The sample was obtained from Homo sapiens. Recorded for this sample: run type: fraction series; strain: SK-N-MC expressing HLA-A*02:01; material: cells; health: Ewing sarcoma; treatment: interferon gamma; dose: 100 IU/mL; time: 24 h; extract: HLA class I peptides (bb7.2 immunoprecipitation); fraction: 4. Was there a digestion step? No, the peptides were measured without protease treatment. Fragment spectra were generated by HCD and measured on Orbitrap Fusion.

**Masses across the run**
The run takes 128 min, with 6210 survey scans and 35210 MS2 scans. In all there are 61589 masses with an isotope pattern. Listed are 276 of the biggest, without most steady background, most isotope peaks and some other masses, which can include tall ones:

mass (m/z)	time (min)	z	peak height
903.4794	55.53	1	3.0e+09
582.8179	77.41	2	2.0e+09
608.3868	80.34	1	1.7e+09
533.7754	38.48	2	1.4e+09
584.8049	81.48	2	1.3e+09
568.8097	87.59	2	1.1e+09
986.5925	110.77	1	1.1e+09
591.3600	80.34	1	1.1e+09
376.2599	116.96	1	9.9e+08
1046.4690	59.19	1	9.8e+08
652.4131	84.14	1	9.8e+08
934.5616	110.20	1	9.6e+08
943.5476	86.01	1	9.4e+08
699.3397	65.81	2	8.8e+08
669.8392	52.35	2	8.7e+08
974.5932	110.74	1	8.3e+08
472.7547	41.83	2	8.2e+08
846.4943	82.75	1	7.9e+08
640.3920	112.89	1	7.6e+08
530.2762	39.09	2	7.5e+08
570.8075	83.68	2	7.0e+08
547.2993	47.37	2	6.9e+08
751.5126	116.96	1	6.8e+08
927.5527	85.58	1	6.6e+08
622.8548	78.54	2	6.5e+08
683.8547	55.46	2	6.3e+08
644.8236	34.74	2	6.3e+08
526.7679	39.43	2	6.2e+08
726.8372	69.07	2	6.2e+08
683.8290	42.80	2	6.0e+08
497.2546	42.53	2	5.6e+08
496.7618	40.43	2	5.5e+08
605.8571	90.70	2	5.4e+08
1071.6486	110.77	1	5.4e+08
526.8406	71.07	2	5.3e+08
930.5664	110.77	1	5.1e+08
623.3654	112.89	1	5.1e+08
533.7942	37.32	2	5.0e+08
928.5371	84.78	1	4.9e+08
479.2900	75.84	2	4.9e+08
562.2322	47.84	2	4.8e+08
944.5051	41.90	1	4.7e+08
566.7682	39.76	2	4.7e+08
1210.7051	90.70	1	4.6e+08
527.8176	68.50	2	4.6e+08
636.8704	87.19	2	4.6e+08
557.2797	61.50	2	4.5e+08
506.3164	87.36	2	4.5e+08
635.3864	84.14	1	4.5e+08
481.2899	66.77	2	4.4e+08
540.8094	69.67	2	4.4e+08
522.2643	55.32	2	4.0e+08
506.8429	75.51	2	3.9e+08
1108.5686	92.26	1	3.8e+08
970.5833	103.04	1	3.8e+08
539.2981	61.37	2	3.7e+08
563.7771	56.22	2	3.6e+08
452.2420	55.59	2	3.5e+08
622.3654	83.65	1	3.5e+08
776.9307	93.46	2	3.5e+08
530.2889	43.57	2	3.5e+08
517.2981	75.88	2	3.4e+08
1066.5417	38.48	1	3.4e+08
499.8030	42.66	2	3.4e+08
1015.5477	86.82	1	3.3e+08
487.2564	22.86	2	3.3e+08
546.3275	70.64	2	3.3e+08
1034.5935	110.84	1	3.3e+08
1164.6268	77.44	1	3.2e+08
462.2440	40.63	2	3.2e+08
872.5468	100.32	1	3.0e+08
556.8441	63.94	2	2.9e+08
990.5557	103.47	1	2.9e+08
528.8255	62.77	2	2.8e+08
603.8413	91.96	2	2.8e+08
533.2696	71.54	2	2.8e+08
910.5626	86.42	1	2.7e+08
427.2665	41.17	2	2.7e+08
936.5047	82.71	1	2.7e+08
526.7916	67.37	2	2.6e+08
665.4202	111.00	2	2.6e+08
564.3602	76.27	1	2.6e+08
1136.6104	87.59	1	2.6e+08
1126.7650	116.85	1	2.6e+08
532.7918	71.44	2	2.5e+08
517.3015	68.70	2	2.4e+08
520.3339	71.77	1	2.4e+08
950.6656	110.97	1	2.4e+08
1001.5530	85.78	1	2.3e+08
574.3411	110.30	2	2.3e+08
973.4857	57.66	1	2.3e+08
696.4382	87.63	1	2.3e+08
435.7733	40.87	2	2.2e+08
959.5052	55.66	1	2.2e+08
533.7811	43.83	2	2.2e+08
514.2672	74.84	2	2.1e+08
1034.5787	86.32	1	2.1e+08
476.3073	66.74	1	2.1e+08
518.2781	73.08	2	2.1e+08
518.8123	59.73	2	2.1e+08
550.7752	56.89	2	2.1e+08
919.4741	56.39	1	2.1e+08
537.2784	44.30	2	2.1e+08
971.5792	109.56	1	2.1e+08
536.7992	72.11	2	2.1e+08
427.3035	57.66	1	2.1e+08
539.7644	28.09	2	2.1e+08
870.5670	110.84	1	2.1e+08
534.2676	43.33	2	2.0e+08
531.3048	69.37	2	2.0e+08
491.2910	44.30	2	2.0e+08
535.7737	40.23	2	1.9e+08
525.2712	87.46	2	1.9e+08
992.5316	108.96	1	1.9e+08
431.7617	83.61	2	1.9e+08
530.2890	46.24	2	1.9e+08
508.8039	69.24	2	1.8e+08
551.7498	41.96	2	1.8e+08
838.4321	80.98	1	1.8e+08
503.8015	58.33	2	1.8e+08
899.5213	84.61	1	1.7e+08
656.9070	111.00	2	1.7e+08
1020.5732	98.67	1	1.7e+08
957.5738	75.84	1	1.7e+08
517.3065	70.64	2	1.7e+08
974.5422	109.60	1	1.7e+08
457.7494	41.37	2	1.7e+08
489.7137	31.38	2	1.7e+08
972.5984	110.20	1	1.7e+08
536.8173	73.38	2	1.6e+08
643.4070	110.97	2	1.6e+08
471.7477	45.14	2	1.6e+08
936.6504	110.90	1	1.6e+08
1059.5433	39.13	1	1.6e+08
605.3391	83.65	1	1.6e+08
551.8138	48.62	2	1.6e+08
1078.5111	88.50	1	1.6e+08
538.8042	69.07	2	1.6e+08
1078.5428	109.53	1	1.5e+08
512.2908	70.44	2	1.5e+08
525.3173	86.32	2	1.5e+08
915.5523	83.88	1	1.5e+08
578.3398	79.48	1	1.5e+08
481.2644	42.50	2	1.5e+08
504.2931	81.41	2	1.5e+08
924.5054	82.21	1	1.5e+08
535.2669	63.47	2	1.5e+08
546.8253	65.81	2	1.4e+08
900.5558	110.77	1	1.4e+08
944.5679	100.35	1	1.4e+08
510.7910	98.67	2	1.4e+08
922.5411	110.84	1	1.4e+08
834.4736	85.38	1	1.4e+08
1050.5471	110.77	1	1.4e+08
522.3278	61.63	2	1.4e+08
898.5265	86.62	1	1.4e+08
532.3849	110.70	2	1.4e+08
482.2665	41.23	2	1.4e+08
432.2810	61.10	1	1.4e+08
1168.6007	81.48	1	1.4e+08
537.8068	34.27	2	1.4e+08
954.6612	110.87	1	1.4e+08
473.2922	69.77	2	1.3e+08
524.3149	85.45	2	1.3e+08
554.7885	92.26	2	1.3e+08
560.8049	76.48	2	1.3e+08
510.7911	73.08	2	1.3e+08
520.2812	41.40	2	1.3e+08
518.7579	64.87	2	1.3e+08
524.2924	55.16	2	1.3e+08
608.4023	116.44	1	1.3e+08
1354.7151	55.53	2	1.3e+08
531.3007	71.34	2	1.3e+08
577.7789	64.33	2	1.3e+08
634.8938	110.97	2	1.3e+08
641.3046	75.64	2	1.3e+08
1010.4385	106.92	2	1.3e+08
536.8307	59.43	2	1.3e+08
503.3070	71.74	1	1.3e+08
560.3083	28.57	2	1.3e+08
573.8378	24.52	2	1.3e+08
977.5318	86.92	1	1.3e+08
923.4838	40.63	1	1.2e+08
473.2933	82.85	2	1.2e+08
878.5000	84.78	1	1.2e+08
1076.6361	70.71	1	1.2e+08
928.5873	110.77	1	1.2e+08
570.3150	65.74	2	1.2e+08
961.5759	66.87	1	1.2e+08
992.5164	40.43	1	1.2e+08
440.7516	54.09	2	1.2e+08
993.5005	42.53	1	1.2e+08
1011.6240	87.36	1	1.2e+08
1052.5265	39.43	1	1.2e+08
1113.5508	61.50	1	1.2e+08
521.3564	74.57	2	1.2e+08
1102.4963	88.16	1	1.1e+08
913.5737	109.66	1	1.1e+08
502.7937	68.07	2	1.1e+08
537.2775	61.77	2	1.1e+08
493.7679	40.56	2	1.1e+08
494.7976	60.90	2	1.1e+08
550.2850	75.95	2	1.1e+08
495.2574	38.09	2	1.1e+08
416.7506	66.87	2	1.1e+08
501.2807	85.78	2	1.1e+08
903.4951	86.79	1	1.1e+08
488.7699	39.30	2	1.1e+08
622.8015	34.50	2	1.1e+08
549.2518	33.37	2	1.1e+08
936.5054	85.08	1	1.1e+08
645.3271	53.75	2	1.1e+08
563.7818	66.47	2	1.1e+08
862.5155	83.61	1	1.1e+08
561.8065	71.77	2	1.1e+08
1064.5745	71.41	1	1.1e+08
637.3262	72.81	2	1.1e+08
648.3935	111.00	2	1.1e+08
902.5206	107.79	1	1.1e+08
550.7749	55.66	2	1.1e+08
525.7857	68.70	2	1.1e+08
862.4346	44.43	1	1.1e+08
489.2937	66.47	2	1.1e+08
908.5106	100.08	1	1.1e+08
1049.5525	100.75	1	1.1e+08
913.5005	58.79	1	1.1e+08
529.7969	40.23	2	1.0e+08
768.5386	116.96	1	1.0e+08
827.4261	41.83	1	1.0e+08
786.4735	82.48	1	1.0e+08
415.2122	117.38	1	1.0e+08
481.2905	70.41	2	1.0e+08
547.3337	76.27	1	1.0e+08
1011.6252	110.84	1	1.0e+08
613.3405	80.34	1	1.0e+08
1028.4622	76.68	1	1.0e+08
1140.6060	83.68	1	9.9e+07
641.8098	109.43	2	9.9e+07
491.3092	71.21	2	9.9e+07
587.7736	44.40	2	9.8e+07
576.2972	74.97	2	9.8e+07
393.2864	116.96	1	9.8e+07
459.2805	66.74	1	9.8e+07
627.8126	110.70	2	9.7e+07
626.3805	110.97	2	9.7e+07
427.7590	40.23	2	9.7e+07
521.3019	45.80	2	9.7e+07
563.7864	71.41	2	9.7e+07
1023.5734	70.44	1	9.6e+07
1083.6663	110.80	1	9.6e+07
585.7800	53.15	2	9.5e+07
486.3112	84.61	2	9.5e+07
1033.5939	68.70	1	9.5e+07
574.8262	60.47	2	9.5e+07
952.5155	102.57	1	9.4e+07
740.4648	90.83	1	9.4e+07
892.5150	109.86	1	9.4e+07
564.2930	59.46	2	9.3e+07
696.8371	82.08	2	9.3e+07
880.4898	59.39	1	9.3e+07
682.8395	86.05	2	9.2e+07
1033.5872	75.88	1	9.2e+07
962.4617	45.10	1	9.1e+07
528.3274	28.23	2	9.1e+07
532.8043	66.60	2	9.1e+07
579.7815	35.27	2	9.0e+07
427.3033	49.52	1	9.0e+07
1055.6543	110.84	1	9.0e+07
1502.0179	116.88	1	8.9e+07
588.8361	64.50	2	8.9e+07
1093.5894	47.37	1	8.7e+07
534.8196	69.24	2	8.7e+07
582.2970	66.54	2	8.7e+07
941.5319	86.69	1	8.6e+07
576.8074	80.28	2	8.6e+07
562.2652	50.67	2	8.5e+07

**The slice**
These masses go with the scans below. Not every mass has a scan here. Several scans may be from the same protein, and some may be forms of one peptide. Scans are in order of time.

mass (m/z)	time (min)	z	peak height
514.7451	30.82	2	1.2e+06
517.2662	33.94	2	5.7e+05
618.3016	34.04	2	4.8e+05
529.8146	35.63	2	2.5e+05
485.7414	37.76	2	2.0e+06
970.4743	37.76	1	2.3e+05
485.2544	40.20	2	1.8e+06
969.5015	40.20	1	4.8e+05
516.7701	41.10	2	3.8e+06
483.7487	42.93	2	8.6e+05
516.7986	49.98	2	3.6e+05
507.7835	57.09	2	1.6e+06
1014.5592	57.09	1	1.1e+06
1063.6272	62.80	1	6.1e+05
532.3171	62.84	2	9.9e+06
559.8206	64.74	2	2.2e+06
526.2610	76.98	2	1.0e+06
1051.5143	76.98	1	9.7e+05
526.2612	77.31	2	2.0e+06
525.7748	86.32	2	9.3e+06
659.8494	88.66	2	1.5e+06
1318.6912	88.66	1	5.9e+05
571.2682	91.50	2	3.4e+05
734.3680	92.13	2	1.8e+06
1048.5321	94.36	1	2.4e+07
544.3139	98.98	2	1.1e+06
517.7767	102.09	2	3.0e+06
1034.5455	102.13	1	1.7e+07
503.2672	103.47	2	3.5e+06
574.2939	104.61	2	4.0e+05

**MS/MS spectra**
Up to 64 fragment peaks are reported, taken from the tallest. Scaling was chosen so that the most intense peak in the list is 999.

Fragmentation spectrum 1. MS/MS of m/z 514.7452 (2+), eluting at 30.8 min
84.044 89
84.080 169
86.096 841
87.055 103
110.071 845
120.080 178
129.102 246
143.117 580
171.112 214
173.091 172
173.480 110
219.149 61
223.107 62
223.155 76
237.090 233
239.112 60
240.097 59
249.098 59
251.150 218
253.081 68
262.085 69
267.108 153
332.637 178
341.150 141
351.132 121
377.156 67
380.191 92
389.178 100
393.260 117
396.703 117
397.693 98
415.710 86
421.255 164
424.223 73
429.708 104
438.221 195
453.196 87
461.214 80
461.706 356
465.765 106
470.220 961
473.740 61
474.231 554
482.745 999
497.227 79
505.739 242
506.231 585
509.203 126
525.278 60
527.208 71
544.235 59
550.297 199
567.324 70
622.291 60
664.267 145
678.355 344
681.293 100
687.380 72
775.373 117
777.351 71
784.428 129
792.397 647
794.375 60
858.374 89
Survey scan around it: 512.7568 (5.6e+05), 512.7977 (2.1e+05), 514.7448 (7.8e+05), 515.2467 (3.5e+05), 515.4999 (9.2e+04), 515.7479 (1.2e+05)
Candidate: GLLHEQNM[Oxidation]A 0.99
Protein: Eukaryotic translation initiation factor 3 subunit M (EIF3M, Q7L2H7)
Annotation: 84.044 -> Imm-E-H2O; 86.096 -> Imm-L/I; 87.055 -> Imm-N; 110.071 -> Imm-H; 143.117 -> a2; 171.112 -> b2; 173.091 -> y2-CH4SO; 223.155 -> internal-LH-CO; 237.090 -> y2; 239.112 -> internal-HE-CO; 249.098 -> internal-HE-H2O; 251.150 -> internal-LH; 262.085 -> internal-NM[Oxidation]; 267.108 -> internal-HE; 351.132 -> y3; 380.191 -> internal-LHE; 393.260 -> a4; 396.703 -> b7++; 421.255 -> b4; 461.214 -> b8-H2O++; 461.706 -> b8-NH3++; 470.220 -> b8++; 482.745 -> prec-CH4SO++; 505.739 -> prec-H2O++; 506.231 -> prec-NH3++; 544.235 -> y5-CH4SO; 550.297 -> b5; 678.355 -> b6; 681.293 -> y6-CH4SO; 775.373 -> b7-NH3; 792.397 -> b7; 794.375 -> y7-CH4SO; 858.374 -> y7

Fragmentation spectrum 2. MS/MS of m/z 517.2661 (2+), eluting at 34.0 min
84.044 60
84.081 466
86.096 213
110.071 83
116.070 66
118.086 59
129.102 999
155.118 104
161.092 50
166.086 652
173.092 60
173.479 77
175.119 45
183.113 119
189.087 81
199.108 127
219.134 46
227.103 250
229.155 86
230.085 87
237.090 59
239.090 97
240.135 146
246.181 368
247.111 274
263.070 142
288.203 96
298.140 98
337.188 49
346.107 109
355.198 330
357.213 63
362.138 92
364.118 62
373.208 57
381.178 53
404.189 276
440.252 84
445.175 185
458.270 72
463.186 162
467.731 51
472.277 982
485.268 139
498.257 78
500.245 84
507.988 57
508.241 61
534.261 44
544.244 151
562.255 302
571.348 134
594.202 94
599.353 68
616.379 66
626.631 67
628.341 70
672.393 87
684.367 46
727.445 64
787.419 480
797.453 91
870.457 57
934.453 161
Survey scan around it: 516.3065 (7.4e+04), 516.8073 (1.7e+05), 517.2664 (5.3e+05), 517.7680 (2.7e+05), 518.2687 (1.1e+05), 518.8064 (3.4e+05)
Candidate: VM[Oxidation]DTVPEKV 0.99
Protein: Sentrin-specific protease 3 (SENP3, Q9H4L4)
Annotation: 84.044 -> Imm-E-H2O; 84.081 -> Imm-K-NH3; 118.086 -> y1; 183.113 -> b2-CH4SO; 229.155 -> y2-NH3; 246.181 -> y2; 247.111 -> b2; 298.140 -> b3-CH4SO; 337.188 -> internal-PEK-H2O; 346.107 -> internal-M[Oxidation]DT-H2O; 355.198 -> internal-PEK; 357.213 -> y3-H2O; 362.138 -> b3; 364.118 -> internal-M[Oxidation]DT; 445.175 -> b4-H2O; 463.186 -> b4; 467.731 -> y8++; 472.277 -> y4; 485.268 -> prec-CH4SO++; 498.257 -> b5-CH4SO; 534.261 -> a5; 544.244 -> b5-H2O; 562.255 -> b5; 571.348 -> y5; 672.393 -> y6; 787.419 -> y7; 870.457 -> y8-CH4SO; 934.453 -> y8

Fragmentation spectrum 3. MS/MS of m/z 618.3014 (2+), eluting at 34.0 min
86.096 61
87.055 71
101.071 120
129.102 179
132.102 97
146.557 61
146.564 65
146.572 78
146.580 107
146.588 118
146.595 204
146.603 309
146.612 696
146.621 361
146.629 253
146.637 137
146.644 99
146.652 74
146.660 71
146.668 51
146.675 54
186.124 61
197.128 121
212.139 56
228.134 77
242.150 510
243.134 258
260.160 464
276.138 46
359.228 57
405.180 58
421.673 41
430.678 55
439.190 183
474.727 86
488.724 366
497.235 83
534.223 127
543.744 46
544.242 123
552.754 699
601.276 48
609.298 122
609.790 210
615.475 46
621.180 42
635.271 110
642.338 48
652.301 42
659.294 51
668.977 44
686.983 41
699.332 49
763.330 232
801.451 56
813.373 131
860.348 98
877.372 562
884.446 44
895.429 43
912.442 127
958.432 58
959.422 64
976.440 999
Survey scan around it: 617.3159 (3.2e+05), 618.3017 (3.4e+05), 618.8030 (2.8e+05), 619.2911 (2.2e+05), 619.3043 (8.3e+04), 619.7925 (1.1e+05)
Candidate: KM[Oxidation]EETQNVQL 0.99
Protein: Vacuolar protein sorting-associated protein 37B (VPS37B, Q9H9H4)
Annotation: 86.096 -> Imm-L/I; 87.055 -> Imm-N; 101.071 -> Imm-Q; 132.102 -> y1; 212.139 -> b2-CH4SO; 228.134 -> internal-VQ; 242.150 -> y2-H2O; 243.134 -> y2-NH3; 260.160 -> y2; 276.138 -> b2; 359.228 -> y3; 405.180 -> b3; 430.678 -> b7-NH3++; 439.190 -> b7++; 488.724 -> b8++; 534.223 -> b4; 543.744 -> b9-H2O++; 544.242 -> b9-NH3++; 552.754 -> b9++; 609.298 -> prec-H2O++; 609.790 -> prec-NH3++; 635.271 -> b5; 699.332 -> b6-CH4SO; 763.330 -> b6; 813.373 -> b7-CH4SO; 860.348 -> b7-NH3; 877.372 -> b7; 912.442 -> b8-CH4SO; 958.432 -> b8-H2O; 959.422 -> b8-NH3; 976.440 -> b8

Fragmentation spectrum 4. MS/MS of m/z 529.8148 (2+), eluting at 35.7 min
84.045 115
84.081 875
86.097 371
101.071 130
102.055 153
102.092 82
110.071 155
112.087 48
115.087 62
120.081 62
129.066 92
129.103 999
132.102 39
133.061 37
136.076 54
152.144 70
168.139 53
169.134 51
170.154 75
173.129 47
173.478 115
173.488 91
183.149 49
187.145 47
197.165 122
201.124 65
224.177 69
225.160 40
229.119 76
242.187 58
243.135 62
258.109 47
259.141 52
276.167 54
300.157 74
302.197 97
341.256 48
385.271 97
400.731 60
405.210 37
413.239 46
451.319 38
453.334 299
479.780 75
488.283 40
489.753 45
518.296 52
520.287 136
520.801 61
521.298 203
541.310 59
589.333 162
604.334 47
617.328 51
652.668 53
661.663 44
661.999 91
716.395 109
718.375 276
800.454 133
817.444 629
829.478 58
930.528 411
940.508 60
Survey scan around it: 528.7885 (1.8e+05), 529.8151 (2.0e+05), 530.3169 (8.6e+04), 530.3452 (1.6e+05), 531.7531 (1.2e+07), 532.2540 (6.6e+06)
Candidate: KLVEAIERT 0.99
Protein: Phosphatidylinositol 3-kinase regulatory subunit beta (PIK3R2, O00459)
Annotation: 84.045 -> Imm-E-H2O; 84.081 -> Imm-K-NH3; 86.097 -> Imm-L/I; 102.055 -> y1-H2O; 112.087 -> Imm-R-NH3; 224.177 -> b2-H2O; 225.160 -> b2-NH3; 242.187 -> b2; 259.141 -> y2-NH3; 276.167 -> y2; 300.157 -> internal-VEA; 341.256 -> b3; 405.210 -> y3; 413.239 -> internal-LVEA; 518.296 -> y4; 521.298 -> prec-NH3++; 589.333 -> y5; 718.375 -> y6; 817.444 -> y7; 930.528 -> y8

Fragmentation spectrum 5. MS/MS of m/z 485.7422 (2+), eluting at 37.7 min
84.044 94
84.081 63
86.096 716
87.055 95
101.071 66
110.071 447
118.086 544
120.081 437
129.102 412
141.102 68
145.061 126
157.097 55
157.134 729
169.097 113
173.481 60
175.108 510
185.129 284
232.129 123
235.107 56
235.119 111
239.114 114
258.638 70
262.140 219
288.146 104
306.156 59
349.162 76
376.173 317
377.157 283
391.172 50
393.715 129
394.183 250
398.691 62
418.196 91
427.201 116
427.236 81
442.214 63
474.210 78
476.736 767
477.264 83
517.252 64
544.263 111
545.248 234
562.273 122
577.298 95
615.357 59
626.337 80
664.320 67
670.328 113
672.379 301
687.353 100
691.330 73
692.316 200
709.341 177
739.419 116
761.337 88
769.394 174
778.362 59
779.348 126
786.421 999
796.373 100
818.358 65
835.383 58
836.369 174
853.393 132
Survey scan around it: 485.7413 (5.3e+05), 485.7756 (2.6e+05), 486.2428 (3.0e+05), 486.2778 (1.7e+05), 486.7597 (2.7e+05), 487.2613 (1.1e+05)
Candidate: QQHPAFSGV 0.99
Protein: Nucleolar protein 6 (NOL6, Q9H6R4)
Annotation: 84.044 -> Imm-Q-NH3; 101.071 -> a1; 110.071 -> Imm-H; 118.086 -> y1; 120.081 -> Imm-F; 141.102 -> internal-PA-CO; 145.061 -> internal-SG; 157.097 -> y2-H2O; 169.097 -> internal-PA; 175.108 -> y2; 235.107 -> internal-FS; 235.119 -> internal-HP; 239.114 -> b2-H2O; 262.140 -> y3; 306.156 -> internal-HPA; 376.173 -> b3-H2O; 377.157 -> b3-NH3; 394.183 -> b3; 398.691 -> b7++; 418.196 -> b8-H2O++; 427.201 -> b8++; 474.210 -> b4-NH3; 476.736 -> prec-H2O++; 544.263 -> b5-H2O; 545.248 -> b5-NH3; 562.273 -> b5; 577.298 -> y6; 691.330 -> b6-H2O; 692.316 -> b6-NH3; 709.341 -> b6; 778.362 -> b7-H2O; 779.348 -> b7-NH3; 796.373 -> b7; 835.383 -> b8-H2O; 836.369 -> b8-NH3; 853.393 -> b8
Likely also present: ALNGNRINV/2 at m/z 485.78, with 185.129 -> b2; 232.129 -> y2; 615.357 -> y5; 626.337 -> b6; 672.379 -> y6; 739.419 -> b7; 786.421 -> y7

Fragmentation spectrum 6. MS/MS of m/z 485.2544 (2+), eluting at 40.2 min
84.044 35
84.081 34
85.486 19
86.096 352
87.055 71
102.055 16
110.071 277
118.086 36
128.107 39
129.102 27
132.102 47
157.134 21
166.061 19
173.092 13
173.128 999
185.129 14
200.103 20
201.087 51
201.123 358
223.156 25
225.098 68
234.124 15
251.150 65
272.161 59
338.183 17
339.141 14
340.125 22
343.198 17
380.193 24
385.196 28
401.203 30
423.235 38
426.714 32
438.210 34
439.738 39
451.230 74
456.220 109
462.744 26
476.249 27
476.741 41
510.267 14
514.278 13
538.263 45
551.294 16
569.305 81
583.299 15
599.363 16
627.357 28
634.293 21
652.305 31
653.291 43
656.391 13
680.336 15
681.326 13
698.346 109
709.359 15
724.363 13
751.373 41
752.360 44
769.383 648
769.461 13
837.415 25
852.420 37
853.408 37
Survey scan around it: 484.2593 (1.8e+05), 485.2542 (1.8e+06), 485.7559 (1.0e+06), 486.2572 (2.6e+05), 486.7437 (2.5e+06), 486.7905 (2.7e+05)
Candidate: SIAELHNSV 0.99
Protein: Zinc finger E-box-binding homeobox 2 (ZEB2, O60315)
Annotation: 84.044 -> Imm-E-H2O; 86.096 -> Imm-L/I; 87.055 -> Imm-N; 102.055 -> Imm-E; 110.071 -> Imm-H; 118.086 -> y1; 157.134 -> internal-IA-CO; 173.092 -> internal-AE-CO; 173.128 -> a2; 185.129 -> internal-IA; 201.087 -> internal-AE; 201.123 -> b2; 223.156 -> internal-LH-CO; 251.150 -> internal-LH; 272.161 -> b3; 339.141 -> internal-HNS; 380.193 -> internal-ELH; 385.196 -> y7++; 401.203 -> b4; 426.714 -> b8++; 438.210 -> y4-H2O; 451.230 -> internal-AELH; 456.220 -> y4; 476.249 -> prec-H2O++; 476.741 -> prec-NH3++; 551.294 -> y5-H2O; 569.305 -> y5; 680.336 -> y6-H2O; 681.326 -> y6-NH3; 698.346 -> y6; 751.373 -> y7-H2O; 752.360 -> y7-NH3; 769.383 -> y7; 852.420 -> b8

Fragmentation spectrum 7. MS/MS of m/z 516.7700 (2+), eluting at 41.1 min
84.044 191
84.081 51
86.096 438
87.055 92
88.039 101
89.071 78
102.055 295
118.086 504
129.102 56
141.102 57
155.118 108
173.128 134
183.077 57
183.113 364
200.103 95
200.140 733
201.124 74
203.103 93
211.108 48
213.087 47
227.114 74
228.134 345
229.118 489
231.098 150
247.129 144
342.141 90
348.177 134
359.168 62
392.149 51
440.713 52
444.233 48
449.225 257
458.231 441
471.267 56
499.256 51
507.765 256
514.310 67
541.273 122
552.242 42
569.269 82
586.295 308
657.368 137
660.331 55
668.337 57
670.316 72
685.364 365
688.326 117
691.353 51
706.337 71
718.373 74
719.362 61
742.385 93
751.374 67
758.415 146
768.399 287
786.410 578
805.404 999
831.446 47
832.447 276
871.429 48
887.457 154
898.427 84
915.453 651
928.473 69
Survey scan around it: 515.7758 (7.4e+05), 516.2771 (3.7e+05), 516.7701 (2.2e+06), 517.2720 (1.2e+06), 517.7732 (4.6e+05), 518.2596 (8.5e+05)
Candidate: NLSRDVTEV 0.99
Protein: Nucleolysin TIAR (TIAL1, Q01085)
Annotation: 84.044 -> Imm-E-H2O; 86.096 -> Imm-L/I; 87.055 -> a1; 88.039 -> Imm-D; 102.055 -> Imm-E; 118.086 -> y1; 173.128 -> internal-LS-CO; 183.113 -> internal-LS-H2O; 200.140 -> a2; 201.124 -> internal-LS; 203.103 -> internal-TE-CO; 211.108 -> b2-NH3; 213.087 -> internal-TE-H2O; 228.134 -> b2; 229.118 -> y2-H2O; 231.098 -> internal-TE; 247.129 -> y2; 348.177 -> y3; 359.168 -> internal-SRD; 449.225 -> b8-H2O++; 458.231 -> b8++; 471.267 -> b4; 507.765 -> prec-H2O++; 569.269 -> b5-NH3; 586.295 -> b5; 657.368 -> a6; 668.337 -> b6-NH3; 685.364 -> b6; 718.373 -> y6; 758.415 -> a7; 768.399 -> b7-H2O; 786.410 -> b7; 805.404 -> y7; 887.457 -> a8; 898.427 -> b8-NH3; 915.453 -> b8

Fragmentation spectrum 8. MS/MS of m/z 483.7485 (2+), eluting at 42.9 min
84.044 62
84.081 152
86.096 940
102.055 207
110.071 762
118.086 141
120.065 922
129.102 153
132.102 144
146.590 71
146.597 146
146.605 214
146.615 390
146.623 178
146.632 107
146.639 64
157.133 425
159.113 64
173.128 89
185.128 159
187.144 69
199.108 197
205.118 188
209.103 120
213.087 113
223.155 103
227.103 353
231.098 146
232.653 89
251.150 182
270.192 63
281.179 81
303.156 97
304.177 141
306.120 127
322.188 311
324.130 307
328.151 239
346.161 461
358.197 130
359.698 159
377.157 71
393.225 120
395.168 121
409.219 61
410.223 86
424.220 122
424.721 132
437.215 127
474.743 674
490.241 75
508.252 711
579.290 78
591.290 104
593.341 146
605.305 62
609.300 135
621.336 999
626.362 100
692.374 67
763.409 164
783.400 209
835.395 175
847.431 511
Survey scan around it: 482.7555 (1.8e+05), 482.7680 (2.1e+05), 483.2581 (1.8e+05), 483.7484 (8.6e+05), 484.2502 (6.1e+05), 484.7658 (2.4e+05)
Candidate: ALHADIPET 0.95
Protein: Nucleolar protein 6 (NOL6, Q9H6R4)
Annotation: 84.044 -> Imm-E-H2O; 86.096 -> Imm-L/I; 102.055 -> y1-H2O; 110.071 -> Imm-H; 120.065 -> y1; 157.133 -> a2; 185.128 -> b2; 199.108 -> internal-PE-CO; 209.103 -> internal-HA; 223.155 -> internal-LH-CO; 227.103 -> internal-PE; 231.098 -> y2-H2O; 251.150 -> internal-LH; 304.177 -> b3-H2O; 322.188 -> b3; 324.130 -> internal-HAD; 328.151 -> y3-H2O; 346.161 -> y3; 359.698 -> b7++; 393.225 -> b4; 424.220 -> b8++; 424.721 -> b8++ M+1; 437.215 -> internal-LHAD; 474.743 -> prec-H2O++; 490.241 -> b5-H2O; 508.252 -> b5; 593.341 -> a6; 621.336 -> b6; 847.431 -> b8
Likely also present: ALEQHIASV/2 at m/z 484.26, with 118.086 -> y1; 205.118 -> y2; 579.290 -> b5; 692.374 -> b6; 763.409 -> b7; 783.400 -> y7

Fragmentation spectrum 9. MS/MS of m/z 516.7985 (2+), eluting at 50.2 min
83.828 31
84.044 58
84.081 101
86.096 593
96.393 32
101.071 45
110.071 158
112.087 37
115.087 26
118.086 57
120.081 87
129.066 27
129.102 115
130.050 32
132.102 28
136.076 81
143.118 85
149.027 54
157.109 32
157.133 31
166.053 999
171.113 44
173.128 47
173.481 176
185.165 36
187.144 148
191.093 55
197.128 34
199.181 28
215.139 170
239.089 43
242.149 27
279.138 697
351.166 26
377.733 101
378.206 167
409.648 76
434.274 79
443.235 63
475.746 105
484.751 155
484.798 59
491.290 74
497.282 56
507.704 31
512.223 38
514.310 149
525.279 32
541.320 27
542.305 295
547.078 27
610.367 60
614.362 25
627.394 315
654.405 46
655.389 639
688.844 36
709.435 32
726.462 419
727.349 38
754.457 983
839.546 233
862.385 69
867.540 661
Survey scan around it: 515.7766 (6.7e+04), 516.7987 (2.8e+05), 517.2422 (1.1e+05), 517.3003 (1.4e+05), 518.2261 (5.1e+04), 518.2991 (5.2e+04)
Candidate: RQTGVIVLM[Oxidation] 0.99
Protein: DNA mismatch repair protein Msh2 (MSH2, P43246)
Annotation: 84.044 -> Imm-Q-NH3; 86.096 -> Imm-L/I; 101.071 -> Imm-Q; 112.087 -> Imm-R-NH3; 166.053 -> y1; 215.139 -> y2-CH4SO; 279.138 -> y2; 377.733 -> b7++; 378.206 -> y3; 434.274 -> b8++; 443.235 -> b4; 484.798 -> prec-CH4SO++; 491.290 -> y4; 514.310 -> a5; 525.279 -> b5-NH3; 542.305 -> b5; 627.394 -> a6; 655.389 -> b6; 726.462 -> a7; 754.457 -> b7; 839.546 -> a8; 867.540 -> b8

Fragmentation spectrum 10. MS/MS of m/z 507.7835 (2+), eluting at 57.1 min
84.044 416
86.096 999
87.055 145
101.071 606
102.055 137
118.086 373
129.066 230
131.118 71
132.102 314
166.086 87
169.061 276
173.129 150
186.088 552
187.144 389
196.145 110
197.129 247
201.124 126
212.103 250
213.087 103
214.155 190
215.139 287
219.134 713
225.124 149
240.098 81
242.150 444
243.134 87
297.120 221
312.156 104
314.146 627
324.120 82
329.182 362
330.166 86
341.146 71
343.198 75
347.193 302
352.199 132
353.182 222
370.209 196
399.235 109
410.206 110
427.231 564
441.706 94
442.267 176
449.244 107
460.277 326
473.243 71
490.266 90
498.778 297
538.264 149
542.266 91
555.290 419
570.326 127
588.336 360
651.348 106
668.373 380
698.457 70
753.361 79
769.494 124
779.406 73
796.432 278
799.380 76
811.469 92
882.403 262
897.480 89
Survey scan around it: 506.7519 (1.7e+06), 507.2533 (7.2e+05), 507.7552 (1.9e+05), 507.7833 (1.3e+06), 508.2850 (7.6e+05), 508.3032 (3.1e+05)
Candidate: GQQIQIQTV 0.99
Protein: Transcriptional regulator QRICH1 (QRICH1, Q2TAL8)
Annotation: 84.044 -> Imm-Q-NH3; 86.096 -> Imm-L/I; 101.071 -> Imm-Q; 118.086 -> y1; 169.061 -> b2-NH3; 186.088 -> b2; 201.124 -> y2-H2O; 214.155 -> internal-QI-CO; 219.134 -> y2; 242.150 -> internal-QI; 297.120 -> b3-NH3; 314.146 -> b3; 329.182 -> y3-H2O; 330.166 -> y3-NH3; 343.198 -> internal-IQT; 347.193 -> y3; 370.209 -> internal-QQI; 399.235 -> a4; 410.206 -> b4-NH3; 427.231 -> b4; 442.267 -> y4-H2O; 460.277 -> y4; 498.778 -> prec-H2O++; 538.264 -> b5-NH3; 555.290 -> b5; 570.326 -> y5-H2O; 588.336 -> y5; 651.348 -> b6-NH3; 668.373 -> b6; 779.406 -> b7-NH3; 796.432 -> b7; 811.469 -> y7-H2O; 897.480 -> b8

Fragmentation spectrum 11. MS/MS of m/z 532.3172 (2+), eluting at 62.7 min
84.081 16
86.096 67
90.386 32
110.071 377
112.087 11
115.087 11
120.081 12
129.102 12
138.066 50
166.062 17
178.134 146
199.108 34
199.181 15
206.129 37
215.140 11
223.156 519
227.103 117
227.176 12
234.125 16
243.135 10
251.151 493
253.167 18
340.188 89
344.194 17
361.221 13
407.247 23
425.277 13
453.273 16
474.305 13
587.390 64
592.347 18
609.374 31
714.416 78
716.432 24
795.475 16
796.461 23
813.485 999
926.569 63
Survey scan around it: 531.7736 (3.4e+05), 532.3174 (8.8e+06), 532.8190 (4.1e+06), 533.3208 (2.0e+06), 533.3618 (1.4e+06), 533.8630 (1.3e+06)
Candidate: HLPELLRSV 0.99
Protein: Kelch-like protein 25 (KLHL25, Q9H0H3)
Annotation: 86.096 -> Imm-L/I; 110.071 -> Imm-H; 112.087 -> Imm-R-NH3; 199.108 -> internal-PE-CO; 199.181 -> internal-LL-CO; 215.140 -> internal-EL-CO; 223.156 -> a2; 227.103 -> internal-PE; 227.176 -> internal-LL; 243.135 -> internal-EL; 251.151 -> b2; 340.188 -> internal-LPE; 344.194 -> y3-NH3; 361.221 -> y3; 407.247 -> y7++; 453.273 -> internal-LPEL; 474.305 -> y4; 587.390 -> y5; 609.374 -> internal-PELLR; 716.432 -> y6; 795.475 -> y7-H2O; 796.461 -> y7-NH3; 813.485 -> y7; 926.569 -> y8

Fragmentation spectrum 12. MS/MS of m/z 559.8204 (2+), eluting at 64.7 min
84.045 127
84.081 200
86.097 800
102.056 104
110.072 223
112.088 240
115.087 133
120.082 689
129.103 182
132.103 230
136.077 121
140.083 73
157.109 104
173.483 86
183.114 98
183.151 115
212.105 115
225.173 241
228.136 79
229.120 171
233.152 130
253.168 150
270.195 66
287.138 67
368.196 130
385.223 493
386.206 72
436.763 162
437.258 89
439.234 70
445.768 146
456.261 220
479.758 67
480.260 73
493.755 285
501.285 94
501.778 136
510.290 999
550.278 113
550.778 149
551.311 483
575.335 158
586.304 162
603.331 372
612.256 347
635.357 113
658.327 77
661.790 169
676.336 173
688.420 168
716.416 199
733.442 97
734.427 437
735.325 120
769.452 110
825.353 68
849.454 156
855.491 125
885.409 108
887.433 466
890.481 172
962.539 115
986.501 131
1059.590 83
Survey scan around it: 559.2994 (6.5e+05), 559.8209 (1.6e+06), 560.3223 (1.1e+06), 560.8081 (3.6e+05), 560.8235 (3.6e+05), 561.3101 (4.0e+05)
Candidate: RIDAFLREV 0.99
Protein: Nucleolar protein 6 (NOL6, Q9H6R4)
Annotation: 84.045 -> Imm-E-H2O; 86.097 -> Imm-L/I; 102.056 -> Imm-E; 112.088 -> Imm-R-NH3; 120.082 -> Imm-F; 229.120 -> y2-H2O; 253.168 -> b2-NH3; 270.195 -> b2; 368.196 -> b3-NH3; 385.223 -> b3; 386.206 -> y3-NH3; 436.763 -> b7++; 439.234 -> b4-NH3; 456.261 -> b4; 501.285 -> b8++; 551.311 -> prec-NH3++; 575.335 -> a5; 586.304 -> b5-NH3; 603.331 -> b5; 688.420 -> a6; 716.416 -> b6; 734.427 -> y6; 849.454 -> y7; 855.491 -> b7-NH3; 962.539 -> y8

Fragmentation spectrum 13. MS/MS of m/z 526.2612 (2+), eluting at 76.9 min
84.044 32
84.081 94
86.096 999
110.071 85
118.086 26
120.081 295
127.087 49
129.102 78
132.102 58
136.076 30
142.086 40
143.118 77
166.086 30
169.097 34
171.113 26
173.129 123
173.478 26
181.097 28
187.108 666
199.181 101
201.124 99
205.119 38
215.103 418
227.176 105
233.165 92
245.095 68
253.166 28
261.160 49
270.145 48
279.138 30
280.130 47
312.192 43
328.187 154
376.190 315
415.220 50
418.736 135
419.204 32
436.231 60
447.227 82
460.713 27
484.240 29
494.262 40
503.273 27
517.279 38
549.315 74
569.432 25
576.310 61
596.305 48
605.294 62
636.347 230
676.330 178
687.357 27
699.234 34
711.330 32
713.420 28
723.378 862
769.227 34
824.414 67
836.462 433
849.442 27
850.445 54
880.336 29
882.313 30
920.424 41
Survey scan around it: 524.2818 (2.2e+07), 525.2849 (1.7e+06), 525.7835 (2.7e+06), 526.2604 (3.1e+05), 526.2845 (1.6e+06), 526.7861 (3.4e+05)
Candidate: FLDTQAPM[Oxidation]L 0.99
Protein: Mediator of RNA polymerase II transcription subunit 12 (MED12, Q93074)
Annotation: 84.044 -> Imm-Q-NH3; 86.096 -> Imm-L/I; 120.081 -> Imm-F; 132.102 -> y1; 233.165 -> a2; 261.160 -> b2; 279.138 -> y2; 312.192 -> y3-CH4SO; 376.190 -> b3; 447.227 -> y4; 494.262 -> prec-CH4SO++; 605.294 -> b5; 676.330 -> b6; 920.424 -> b8

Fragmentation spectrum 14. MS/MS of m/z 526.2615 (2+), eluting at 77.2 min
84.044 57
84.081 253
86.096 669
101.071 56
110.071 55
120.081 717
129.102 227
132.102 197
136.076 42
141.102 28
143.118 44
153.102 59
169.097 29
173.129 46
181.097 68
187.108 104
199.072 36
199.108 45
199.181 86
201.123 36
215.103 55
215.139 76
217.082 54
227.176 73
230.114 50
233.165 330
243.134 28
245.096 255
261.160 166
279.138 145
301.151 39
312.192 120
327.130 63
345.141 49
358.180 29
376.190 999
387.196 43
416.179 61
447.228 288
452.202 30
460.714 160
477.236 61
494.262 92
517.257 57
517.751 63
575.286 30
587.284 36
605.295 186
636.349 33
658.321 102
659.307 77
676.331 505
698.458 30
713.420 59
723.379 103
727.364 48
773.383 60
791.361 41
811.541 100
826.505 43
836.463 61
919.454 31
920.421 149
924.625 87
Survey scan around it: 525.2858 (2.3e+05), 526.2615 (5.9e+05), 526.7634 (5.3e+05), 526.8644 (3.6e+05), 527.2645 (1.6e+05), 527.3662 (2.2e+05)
The same precursor as scan 13 and at about the same time. The peaks in common include scan 13's b2, b3, b5, b6, b8, y1, y2 and y4.
Candidate: FLDTQAPM[Oxidation]L 0.99
Protein: Mediator of RNA polymerase II transcription subunit 12 (MED12, Q93074)
Annotation: 84.044 -> Imm-Q-NH3; 86.096 -> Imm-L/I; 101.071 -> Imm-Q; 120.081 -> Imm-F; 132.102 -> y1; 141.102 -> internal-AP-CO; 169.097 -> internal-AP; 199.072 -> internal-DT-H2O; 215.139 -> y2-CH4SO; 217.082 -> internal-DT; 230.114 -> internal-TQ; 233.165 -> a2; 245.096 -> internal-PM[Oxidation]; 261.160 -> b2; 279.138 -> y2; 301.151 -> internal-TQA; 312.192 -> y3-CH4SO; 327.130 -> internal-DTQ-H2O; 345.141 -> internal-DTQ; 358.180 -> b3-H2O; 376.190 -> b3; 416.179 -> internal-DTQA; 447.228 -> y4; 477.236 -> b4; 494.262 -> prec-CH4SO++; 517.257 -> prec-H2O++; 517.751 -> prec-NH3++; 575.286 -> y5; 587.284 -> b5-H2O; 605.295 -> b5; 658.321 -> b6-H2O; 659.307 -> b6-NH3; 676.331 -> b6; 727.364 -> y7-CH4SO; 773.383 -> b7; 791.361 -> y7; 920.421 -> b8

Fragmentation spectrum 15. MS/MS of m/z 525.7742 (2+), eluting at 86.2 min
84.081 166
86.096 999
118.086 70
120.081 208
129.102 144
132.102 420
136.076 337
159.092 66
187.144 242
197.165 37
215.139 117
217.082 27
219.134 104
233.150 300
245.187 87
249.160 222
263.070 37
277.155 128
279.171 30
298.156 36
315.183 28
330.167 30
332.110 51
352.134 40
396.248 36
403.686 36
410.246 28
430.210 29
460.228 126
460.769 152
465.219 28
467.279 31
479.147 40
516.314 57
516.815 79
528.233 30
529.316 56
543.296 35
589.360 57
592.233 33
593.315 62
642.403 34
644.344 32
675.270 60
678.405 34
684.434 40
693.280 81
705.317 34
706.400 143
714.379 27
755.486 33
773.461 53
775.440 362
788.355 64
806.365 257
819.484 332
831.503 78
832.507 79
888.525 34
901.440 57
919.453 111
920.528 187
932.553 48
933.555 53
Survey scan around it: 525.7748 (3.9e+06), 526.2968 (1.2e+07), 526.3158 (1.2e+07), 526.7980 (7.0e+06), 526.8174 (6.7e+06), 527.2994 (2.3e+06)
Candidate: TLSEDM[Oxidation]ILL 0.98
Protein: Nucleolar pre-ribosomal-associated protein 1 (URB1, O60287)
Annotation: 86.096 -> Imm-L/I; 132.102 -> y1; 187.144 -> a2; 215.139 -> b2; 245.187 -> y2; 330.167 -> internal-LSE; 332.110 -> internal-SED; 479.147 -> internal-SEDM[Oxidation]; 528.233 -> b5-H2O; 675.270 -> b6-H2O; 693.280 -> b6; 788.355 -> b7-H2O; 806.365 -> b7; 901.440 -> b8-H2O; 919.453 -> b8
Likely also present: KLFGM[Oxidation]IITI/2 at m/z 526.32, with 233.150 -> y2; 593.315 -> b5; 706.400 -> b6; 819.484 -> b7; 920.528 -> b8

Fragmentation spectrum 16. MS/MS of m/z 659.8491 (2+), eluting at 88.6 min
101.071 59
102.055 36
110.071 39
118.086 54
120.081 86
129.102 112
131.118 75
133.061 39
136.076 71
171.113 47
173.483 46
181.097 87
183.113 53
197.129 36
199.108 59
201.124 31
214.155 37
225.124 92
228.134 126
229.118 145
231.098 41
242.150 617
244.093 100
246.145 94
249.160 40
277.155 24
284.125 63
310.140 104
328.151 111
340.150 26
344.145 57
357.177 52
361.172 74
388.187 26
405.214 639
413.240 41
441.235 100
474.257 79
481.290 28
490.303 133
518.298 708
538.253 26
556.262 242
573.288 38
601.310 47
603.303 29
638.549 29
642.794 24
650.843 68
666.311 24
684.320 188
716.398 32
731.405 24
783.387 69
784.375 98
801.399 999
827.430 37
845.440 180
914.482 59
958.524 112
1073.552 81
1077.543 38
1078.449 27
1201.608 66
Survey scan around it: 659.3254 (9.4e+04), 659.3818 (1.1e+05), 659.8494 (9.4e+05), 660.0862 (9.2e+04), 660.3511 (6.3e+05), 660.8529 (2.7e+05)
Candidate: IQYIPTELDQV 0.99
Protein: Eukaryotic translation initiation factor 3 subunit M (EIF3M, Q7L2H7)
Annotation: 101.071 -> Imm-Q; 102.055 -> Imm-E; 118.086 -> y1; 136.076 -> Imm-Y; 171.113 -> internal-PT-CO; 181.097 -> internal-PT-H2O; 199.108 -> internal-PT; 214.155 -> a2; 225.124 -> b2-NH3; 228.134 -> y2-H2O; 229.118 -> y2-NH3; 231.098 -> internal-TE; 242.150 -> b2; 244.093 -> internal-DQ; 246.145 -> y2; 249.160 -> internal-YI-CO; 277.155 -> internal-YI; 310.140 -> internal-PTE-H2O; 328.151 -> internal-PTE; 344.145 -> y3-NH3; 357.177 -> internal-LDQ; 361.172 -> y3; 388.187 -> b3-NH3; 405.214 -> b3; 441.235 -> internal-IPTE; 474.257 -> y4; 490.303 -> a4; 518.298 -> b4; 556.262 -> internal-PTELD; 603.303 -> y5; 650.843 -> prec-H2O++; 684.320 -> internal-PTELDQ; 716.398 -> b6; 783.387 -> y7-H2O; 784.375 -> y7-NH3; 801.399 -> y7; 827.430 -> b7-H2O; 845.440 -> b7; 914.482 -> y8; 958.524 -> b8; 1073.552 -> b9; 1077.543 -> y9; 1201.608 -> b10

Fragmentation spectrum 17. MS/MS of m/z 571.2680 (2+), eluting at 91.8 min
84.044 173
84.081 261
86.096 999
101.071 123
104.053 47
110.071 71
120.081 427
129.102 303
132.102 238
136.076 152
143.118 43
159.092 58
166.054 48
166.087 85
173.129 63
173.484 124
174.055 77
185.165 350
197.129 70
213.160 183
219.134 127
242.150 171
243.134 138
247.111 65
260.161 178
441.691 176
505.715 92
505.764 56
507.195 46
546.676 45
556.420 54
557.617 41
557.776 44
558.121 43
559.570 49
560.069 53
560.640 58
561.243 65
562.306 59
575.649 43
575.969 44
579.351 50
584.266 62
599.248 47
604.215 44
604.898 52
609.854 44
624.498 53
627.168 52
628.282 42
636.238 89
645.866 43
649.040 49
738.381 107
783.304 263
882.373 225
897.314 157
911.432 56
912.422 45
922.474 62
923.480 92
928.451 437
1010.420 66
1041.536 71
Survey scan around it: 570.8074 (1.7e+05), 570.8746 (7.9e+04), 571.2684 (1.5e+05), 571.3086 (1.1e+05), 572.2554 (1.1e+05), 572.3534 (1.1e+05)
Candidate: VM[Oxidation]MEEFVQL 0.90; alternatively VMM[Oxidation]EEFVQL 0.10
The peaks do not settle the modification site.
Protein: Nucleolar pre-ribosomal-associated protein 1 (URB1, O60287)
Annotation, taking the likeliest candidate: 84.044 -> Imm-E-H2O; 86.096 -> Imm-L/I; 101.071 -> Imm-Q; 104.053 -> Imm-M; 120.081 -> Imm-F; 132.102 -> y1; 242.150 -> y2-H2O; 243.134 -> y2-NH3; 247.111 -> b2; 260.161 -> y2; 507.195 -> b4; 636.238 -> b5; 783.304 -> b6; 882.373 -> b7

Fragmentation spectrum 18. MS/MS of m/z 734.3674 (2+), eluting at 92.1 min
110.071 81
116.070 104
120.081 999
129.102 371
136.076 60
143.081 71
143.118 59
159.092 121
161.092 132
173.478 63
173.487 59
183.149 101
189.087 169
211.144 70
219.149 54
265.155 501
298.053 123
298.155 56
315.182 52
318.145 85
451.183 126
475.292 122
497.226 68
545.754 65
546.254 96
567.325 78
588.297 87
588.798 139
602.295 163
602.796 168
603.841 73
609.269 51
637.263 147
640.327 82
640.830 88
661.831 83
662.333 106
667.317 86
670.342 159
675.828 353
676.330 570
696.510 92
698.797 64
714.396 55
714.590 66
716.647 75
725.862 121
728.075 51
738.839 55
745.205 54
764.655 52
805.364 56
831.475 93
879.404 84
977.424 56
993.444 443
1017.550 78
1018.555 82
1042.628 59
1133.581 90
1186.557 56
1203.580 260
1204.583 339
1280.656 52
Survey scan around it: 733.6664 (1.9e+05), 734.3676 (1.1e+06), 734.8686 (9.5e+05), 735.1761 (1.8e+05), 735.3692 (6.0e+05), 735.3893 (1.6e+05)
Candidate: STFDWKNNPLFV 0.99
Protein: Nucleolar protein 6 (NOL6, Q9H6R4)
Annotation: 120.081 -> Imm-F; 159.092 -> Imm-W; 161.092 -> a2; 183.149 -> internal-PL-CO; 189.087 -> b2; 211.144 -> internal-PL; 265.155 -> y2; 315.182 -> internal-WK; 318.145 -> b3-H2O; 451.183 -> b4; 475.292 -> y4; 497.226 -> b8++; 545.754 -> b9++; 602.295 -> b10++; 602.796 -> b10++ M+1; 609.269 -> a5; 637.263 -> b5; 640.327 -> y10++; 640.830 -> y10++ M+1; 667.317 -> b11-NH3++; 675.828 -> b11++; 676.330 -> b11++ M+1; 831.475 -> y7; 879.404 -> b7; 993.444 -> b8; 1017.550 -> y8; 1018.555 -> y8 M+1; 1186.557 -> b10-NH3; 1203.580 -> b10; 1204.583 -> b10 M+1

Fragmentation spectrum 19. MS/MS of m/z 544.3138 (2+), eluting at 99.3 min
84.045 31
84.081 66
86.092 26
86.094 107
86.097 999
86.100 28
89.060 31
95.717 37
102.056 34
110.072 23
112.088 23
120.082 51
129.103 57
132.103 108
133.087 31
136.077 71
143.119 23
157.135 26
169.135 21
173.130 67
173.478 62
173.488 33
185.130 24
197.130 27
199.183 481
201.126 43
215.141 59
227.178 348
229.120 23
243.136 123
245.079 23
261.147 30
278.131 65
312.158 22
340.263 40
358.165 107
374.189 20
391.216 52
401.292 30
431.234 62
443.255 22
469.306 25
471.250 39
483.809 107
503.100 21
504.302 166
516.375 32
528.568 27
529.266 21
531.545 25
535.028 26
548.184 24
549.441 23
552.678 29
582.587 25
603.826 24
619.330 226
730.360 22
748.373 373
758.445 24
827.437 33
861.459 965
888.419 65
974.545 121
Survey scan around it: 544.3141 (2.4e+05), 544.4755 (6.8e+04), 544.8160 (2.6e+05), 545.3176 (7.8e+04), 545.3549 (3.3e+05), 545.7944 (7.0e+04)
Candidate: LLLEDLIRC 0.99
Protein: Mediator of RNA polymerase II transcription subunit 12 (MED12, Q93074)
Annotation: 84.045 -> Imm-E-H2O; 86.097 -> Imm-L/I; 102.056 -> Imm-E; 112.088 -> Imm-R-NH3; 199.183 -> a2; 201.126 -> internal-DL-CO; 215.141 -> internal-LE-CO; 227.178 -> b2; 229.120 -> internal-DL; 243.136 -> internal-LE; 245.079 -> internal-ED; 278.131 -> y2; 340.263 -> b3; 358.165 -> internal-LED; 374.189 -> y3-NH3; 391.216 -> y3; 431.234 -> y7++; 469.306 -> b4; 471.250 -> internal-LLED; 483.809 -> b8++; 504.302 -> y4; 619.330 -> y5; 730.360 -> y6-H2O; 748.373 -> y6; 861.459 -> y7; 974.545 -> y8

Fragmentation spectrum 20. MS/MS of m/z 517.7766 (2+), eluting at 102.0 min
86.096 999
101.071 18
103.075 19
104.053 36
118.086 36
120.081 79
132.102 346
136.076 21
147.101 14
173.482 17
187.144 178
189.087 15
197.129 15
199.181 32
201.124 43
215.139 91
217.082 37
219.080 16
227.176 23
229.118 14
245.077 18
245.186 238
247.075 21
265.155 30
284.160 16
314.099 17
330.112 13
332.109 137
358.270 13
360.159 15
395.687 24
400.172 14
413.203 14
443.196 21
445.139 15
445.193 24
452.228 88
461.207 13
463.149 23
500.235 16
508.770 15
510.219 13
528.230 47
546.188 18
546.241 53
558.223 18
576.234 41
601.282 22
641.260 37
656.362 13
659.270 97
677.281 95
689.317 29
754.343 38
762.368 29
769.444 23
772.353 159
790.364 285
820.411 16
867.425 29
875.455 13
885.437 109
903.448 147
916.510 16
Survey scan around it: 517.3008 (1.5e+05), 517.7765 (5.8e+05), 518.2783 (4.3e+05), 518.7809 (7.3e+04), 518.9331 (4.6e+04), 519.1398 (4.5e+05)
Against scan 15, this peptide measures about 16.00 Da lighter. Recurring here: that scan's b2, y1 and y2. Moved by the same mass: that scan's b6 to 677.281, b7 to 790.364, b8 to 903.448.
Candidate: TLSEDMILL 0.98
Protein: Nucleolar pre-ribosomal-associated protein 1 (URB1, O60287)
Annotation: 86.096 -> Imm-L/I; 104.053 -> Imm-M; 132.102 -> y1; 187.144 -> a2; 189.087 -> internal-SE-CO; 197.129 -> b2-H2O; 201.124 -> internal-LS; 215.139 -> b2; 217.082 -> internal-SE; 219.080 -> internal-DM-CO; 227.176 -> y2-H2O; 245.077 -> internal-ED; 245.186 -> y2; 247.075 -> internal-DM; 284.160 -> b3-H2O; 314.099 -> internal-SED-H2O; 332.109 -> internal-SED; 358.270 -> y3; 360.159 -> internal-DMI; 413.203 -> b4-H2O; 445.193 -> internal-LSED; 463.149 -> internal-SEDM; 508.770 -> prec-H2O++; 528.230 -> b5-H2O; 546.241 -> b5; 659.270 -> b6-H2O; 677.281 -> b6; 762.368 -> a7; 772.353 -> b7-H2O; 790.364 -> b7; 820.411 -> y7; 875.455 -> a8; 885.437 -> b8-H2O; 903.448 -> b8

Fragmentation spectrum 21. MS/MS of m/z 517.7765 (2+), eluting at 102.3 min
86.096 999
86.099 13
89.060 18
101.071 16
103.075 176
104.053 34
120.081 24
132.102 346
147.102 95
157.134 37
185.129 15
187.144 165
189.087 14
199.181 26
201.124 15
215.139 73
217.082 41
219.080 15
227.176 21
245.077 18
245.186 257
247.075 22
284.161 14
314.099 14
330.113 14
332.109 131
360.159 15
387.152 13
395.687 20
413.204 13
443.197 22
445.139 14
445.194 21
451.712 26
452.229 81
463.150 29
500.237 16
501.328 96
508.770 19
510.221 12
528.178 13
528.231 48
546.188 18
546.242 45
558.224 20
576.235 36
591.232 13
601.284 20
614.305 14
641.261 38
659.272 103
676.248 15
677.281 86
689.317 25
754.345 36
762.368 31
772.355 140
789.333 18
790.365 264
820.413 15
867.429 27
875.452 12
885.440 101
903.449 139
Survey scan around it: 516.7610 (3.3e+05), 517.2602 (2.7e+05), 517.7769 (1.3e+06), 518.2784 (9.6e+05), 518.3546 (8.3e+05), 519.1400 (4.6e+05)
Same precursor as scan 20 and at about the same time. The peaks in common include scan 20's b2, b5, b6, b7, b8, y1, y2 and y7.
Candidate: TLSEDMILL 0.99
Protein: Nucleolar pre-ribosomal-associated protein 1 (URB1, O60287)
Annotation: 86.096 -> Imm-L/I; 104.053 -> Imm-M; 132.102 -> y1; 187.144 -> a2; 189.087 -> internal-SE-CO; 201.124 -> internal-LS; 215.139 -> b2; 217.082 -> internal-SE; 219.080 -> internal-DM-CO; 227.176 -> y2-H2O; 245.077 -> internal-ED; 245.186 -> y2; 247.075 -> internal-DM; 284.161 -> b3-H2O; 314.099 -> internal-SED-H2O; 332.109 -> internal-SED; 360.159 -> internal-DMI; 413.204 -> b4-H2O; 445.194 -> internal-LSED; 463.150 -> internal-SEDM; 508.770 -> prec-H2O++; 528.231 -> b5-H2O; 546.242 -> b5; 659.272 -> b6-H2O; 677.281 -> b6; 762.368 -> a7; 772.355 -> b7-H2O; 790.365 -> b7; 820.413 -> y7; 875.452 -> a8; 885.440 -> b8-H2O; 903.449 -> b8

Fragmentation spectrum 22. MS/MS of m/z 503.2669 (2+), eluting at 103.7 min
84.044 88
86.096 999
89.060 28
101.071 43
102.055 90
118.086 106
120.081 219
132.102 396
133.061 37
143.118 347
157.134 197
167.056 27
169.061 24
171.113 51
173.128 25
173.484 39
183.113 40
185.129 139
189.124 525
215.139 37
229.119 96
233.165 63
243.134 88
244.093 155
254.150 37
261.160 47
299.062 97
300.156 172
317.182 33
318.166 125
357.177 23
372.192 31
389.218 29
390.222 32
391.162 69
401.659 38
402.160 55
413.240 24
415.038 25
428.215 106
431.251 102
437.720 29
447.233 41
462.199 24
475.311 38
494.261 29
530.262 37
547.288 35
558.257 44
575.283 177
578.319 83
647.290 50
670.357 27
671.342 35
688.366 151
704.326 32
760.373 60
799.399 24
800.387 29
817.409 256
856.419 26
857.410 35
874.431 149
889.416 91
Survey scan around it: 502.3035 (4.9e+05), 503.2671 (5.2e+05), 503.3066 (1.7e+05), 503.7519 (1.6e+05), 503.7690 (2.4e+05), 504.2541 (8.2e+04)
Candidate: ALDQFLEGI 0.99
Protein: NFX1-type zinc finger-containing protein 1 (ZNFX1, Q9P2E3)
Annotation: 84.044 -> Imm-E-H2O; 86.096 -> Imm-L/I; 101.071 -> Imm-Q; 102.055 -> Imm-E; 120.081 -> Imm-F; 132.102 -> y1; 157.134 -> a2; 171.113 -> y2-H2O; 185.129 -> b2; 189.124 -> y2; 215.139 -> internal-LE-CO; 229.119 -> internal-LD; 233.165 -> internal-FL-CO; 243.134 -> internal-LE; 244.093 -> internal-DQ; 261.160 -> internal-FL; 300.156 -> b3; 318.166 -> y3; 357.177 -> internal-LDQ; 389.218 -> internal-QFL; 391.162 -> internal-DQF; 413.240 -> y4-H2O; 428.215 -> b4; 431.251 -> y4; 494.261 -> prec-H2O++; 547.288 -> a5; 558.257 -> b5-NH3; 575.283 -> b5; 578.319 -> y5; 670.357 -> b6-H2O; 671.342 -> b6-NH3; 688.366 -> b6; 799.399 -> b7-H2O; 800.387 -> b7-NH3; 817.409 -> b7; 856.419 -> b8-H2O; 857.410 -> b8-NH3; 874.431 -> b8

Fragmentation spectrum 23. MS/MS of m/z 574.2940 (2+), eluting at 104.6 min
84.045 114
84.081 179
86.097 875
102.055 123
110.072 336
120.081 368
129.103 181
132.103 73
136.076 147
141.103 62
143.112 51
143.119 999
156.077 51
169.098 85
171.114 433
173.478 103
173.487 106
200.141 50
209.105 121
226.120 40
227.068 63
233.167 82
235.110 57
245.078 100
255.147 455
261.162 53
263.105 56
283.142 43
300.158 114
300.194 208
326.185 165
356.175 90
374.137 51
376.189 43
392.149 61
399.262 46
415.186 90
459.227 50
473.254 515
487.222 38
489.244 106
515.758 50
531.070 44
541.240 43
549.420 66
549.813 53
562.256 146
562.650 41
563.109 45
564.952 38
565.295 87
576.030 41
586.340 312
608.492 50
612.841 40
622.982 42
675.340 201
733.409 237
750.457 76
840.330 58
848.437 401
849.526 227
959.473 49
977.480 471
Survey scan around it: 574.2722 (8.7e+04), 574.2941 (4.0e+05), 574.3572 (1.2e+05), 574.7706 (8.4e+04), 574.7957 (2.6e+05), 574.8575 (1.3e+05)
Candidate: GLEDFIFAHV 0.99
Protein: PDZ domain-containing protein GIPC1 (GIPC1, O14908) (or a close relative)
Annotation: 84.045 -> Imm-E-H2O; 86.097 -> Imm-L/I; 102.055 -> Imm-E; 110.072 -> Imm-H; 120.081 -> Imm-F; 143.119 -> a2; 171.114 -> b2; 209.105 -> internal-AH; 227.068 -> internal-ED-H2O; 233.167 -> internal-FI-CO; 235.110 -> internal-DF-CO; 245.078 -> internal-ED; 255.147 -> y2; 261.162 -> internal-FI; 263.105 -> internal-DF; 300.158 -> b3; 326.185 -> y3; 356.175 -> internal-FAH; 374.137 -> internal-EDF-H2O; 376.189 -> internal-DFI; 392.149 -> internal-EDF; 415.186 -> b4; 473.254 -> y4; 489.244 -> y8++; 515.758 -> b9++; 562.256 -> b5; 565.295 -> prec-H2O++; 586.340 -> y5; 675.340 -> b6; 733.409 -> y6; 848.437 -> y7; 959.473 -> y8-H2O; 977.480 -> y8
Likely also present: QLLPQGIVPAL/2 at m/z 574.86, with 132.103 -> y1; 300.194 -> y3; 399.262 -> y4; 750.457 -> b7; 849.526 -> b8

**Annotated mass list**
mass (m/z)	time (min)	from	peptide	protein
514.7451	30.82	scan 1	GLLHEQNM[Oxidation]A	EIF3M
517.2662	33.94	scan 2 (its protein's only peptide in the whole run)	VM[Oxidation]DTVPEKV	SENP3 (rests on one peptide)
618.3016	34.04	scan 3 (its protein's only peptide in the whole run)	KM[Oxidation]EETQNVQL	VPS37B (rests on one peptide)
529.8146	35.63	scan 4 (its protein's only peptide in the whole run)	KLVEAIERT	PIK3R2 (rests on one peptide)
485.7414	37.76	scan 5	QQHPAFSGV	NOL6
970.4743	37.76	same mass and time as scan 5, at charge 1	QQHPAFSGV	NOL6
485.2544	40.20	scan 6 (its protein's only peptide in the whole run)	SIAELHNSV	ZEB2 (rests on one peptide)
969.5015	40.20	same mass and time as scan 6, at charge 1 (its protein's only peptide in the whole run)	SIAELHNSV	ZEB2 (rests on one peptide)
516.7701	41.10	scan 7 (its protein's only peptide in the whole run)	NLSRDVTEV	TIAL1 (rests on one peptide)
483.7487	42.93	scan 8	ALHADIPET	NOL6
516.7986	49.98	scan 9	RQTGVIVLM[Oxidation]	MSH2
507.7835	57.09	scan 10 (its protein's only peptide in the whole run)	GQQIQIQTV	QRICH1 (rests on one peptide)
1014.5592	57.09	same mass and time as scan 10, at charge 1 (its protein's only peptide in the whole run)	GQQIQIQTV	QRICH1 (rests on one peptide)
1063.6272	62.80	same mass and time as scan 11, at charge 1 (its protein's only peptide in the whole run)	HLPELLRSV	KLHL25 (rests on one peptide)
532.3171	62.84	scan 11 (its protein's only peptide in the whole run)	HLPELLRSV	KLHL25 (rests on one peptide)
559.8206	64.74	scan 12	RIDAFLREV	NOL6
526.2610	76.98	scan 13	FLDTQAPM[Oxidation]L	MED12
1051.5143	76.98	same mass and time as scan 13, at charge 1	FLDTQAPM[Oxidation]L	MED12
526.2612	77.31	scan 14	FLDTQAPM[Oxidation]L	MED12
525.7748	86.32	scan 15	TLSEDM[Oxidation]ILL	URB1
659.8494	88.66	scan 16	IQYIPTELDQV	EIF3M
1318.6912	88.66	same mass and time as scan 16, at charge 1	IQYIPTELDQV	EIF3M
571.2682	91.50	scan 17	VM[Oxidation]MEEFVQL (site uncertain)	URB1
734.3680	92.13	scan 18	STFDWKNNPLFV	NOL6
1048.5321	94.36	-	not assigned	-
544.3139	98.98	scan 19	LLLEDLIRC	MED12
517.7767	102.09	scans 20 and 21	TLSEDMILL	URB1
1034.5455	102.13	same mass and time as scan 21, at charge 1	TLSEDMILL	URB1
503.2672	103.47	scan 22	ALDQFLEGI	ZNFX1
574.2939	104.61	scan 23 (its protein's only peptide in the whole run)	GLEDFIFAHV	GIPC1 (or a close relative) (rests on one peptide)

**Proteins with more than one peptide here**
- Scans 1 and 16: 2 peptides of Eukaryotic translation initiation factor 3 subunit M (EIF3M, Q7L2H7). These scans cover residues 137-147 and 267-275 of its 374 residues.
- Scans 5, 8, 12 and 18: 4 peptides of Nucleolar protein 6 (NOL6, Q9H6R4). These scans cover residues 104-112, 624-632, 846-854 and 908-919 of its 1146 residues.
- Scans 13, 14 and 19: 2 peptides of Mediator of RNA polymerase II transcription subunit 12 (MED12, Q93074). These scans cover residues 573-581 and 1141-1149 of its 2177 residues.
- Scans 15, 17, 20 and 21: 2 peptides of Nucleolar pre-ribosomal-associated protein 1 (URB1, O60287). These scans cover residues 488-496 and 771-779 of its 2271 residues.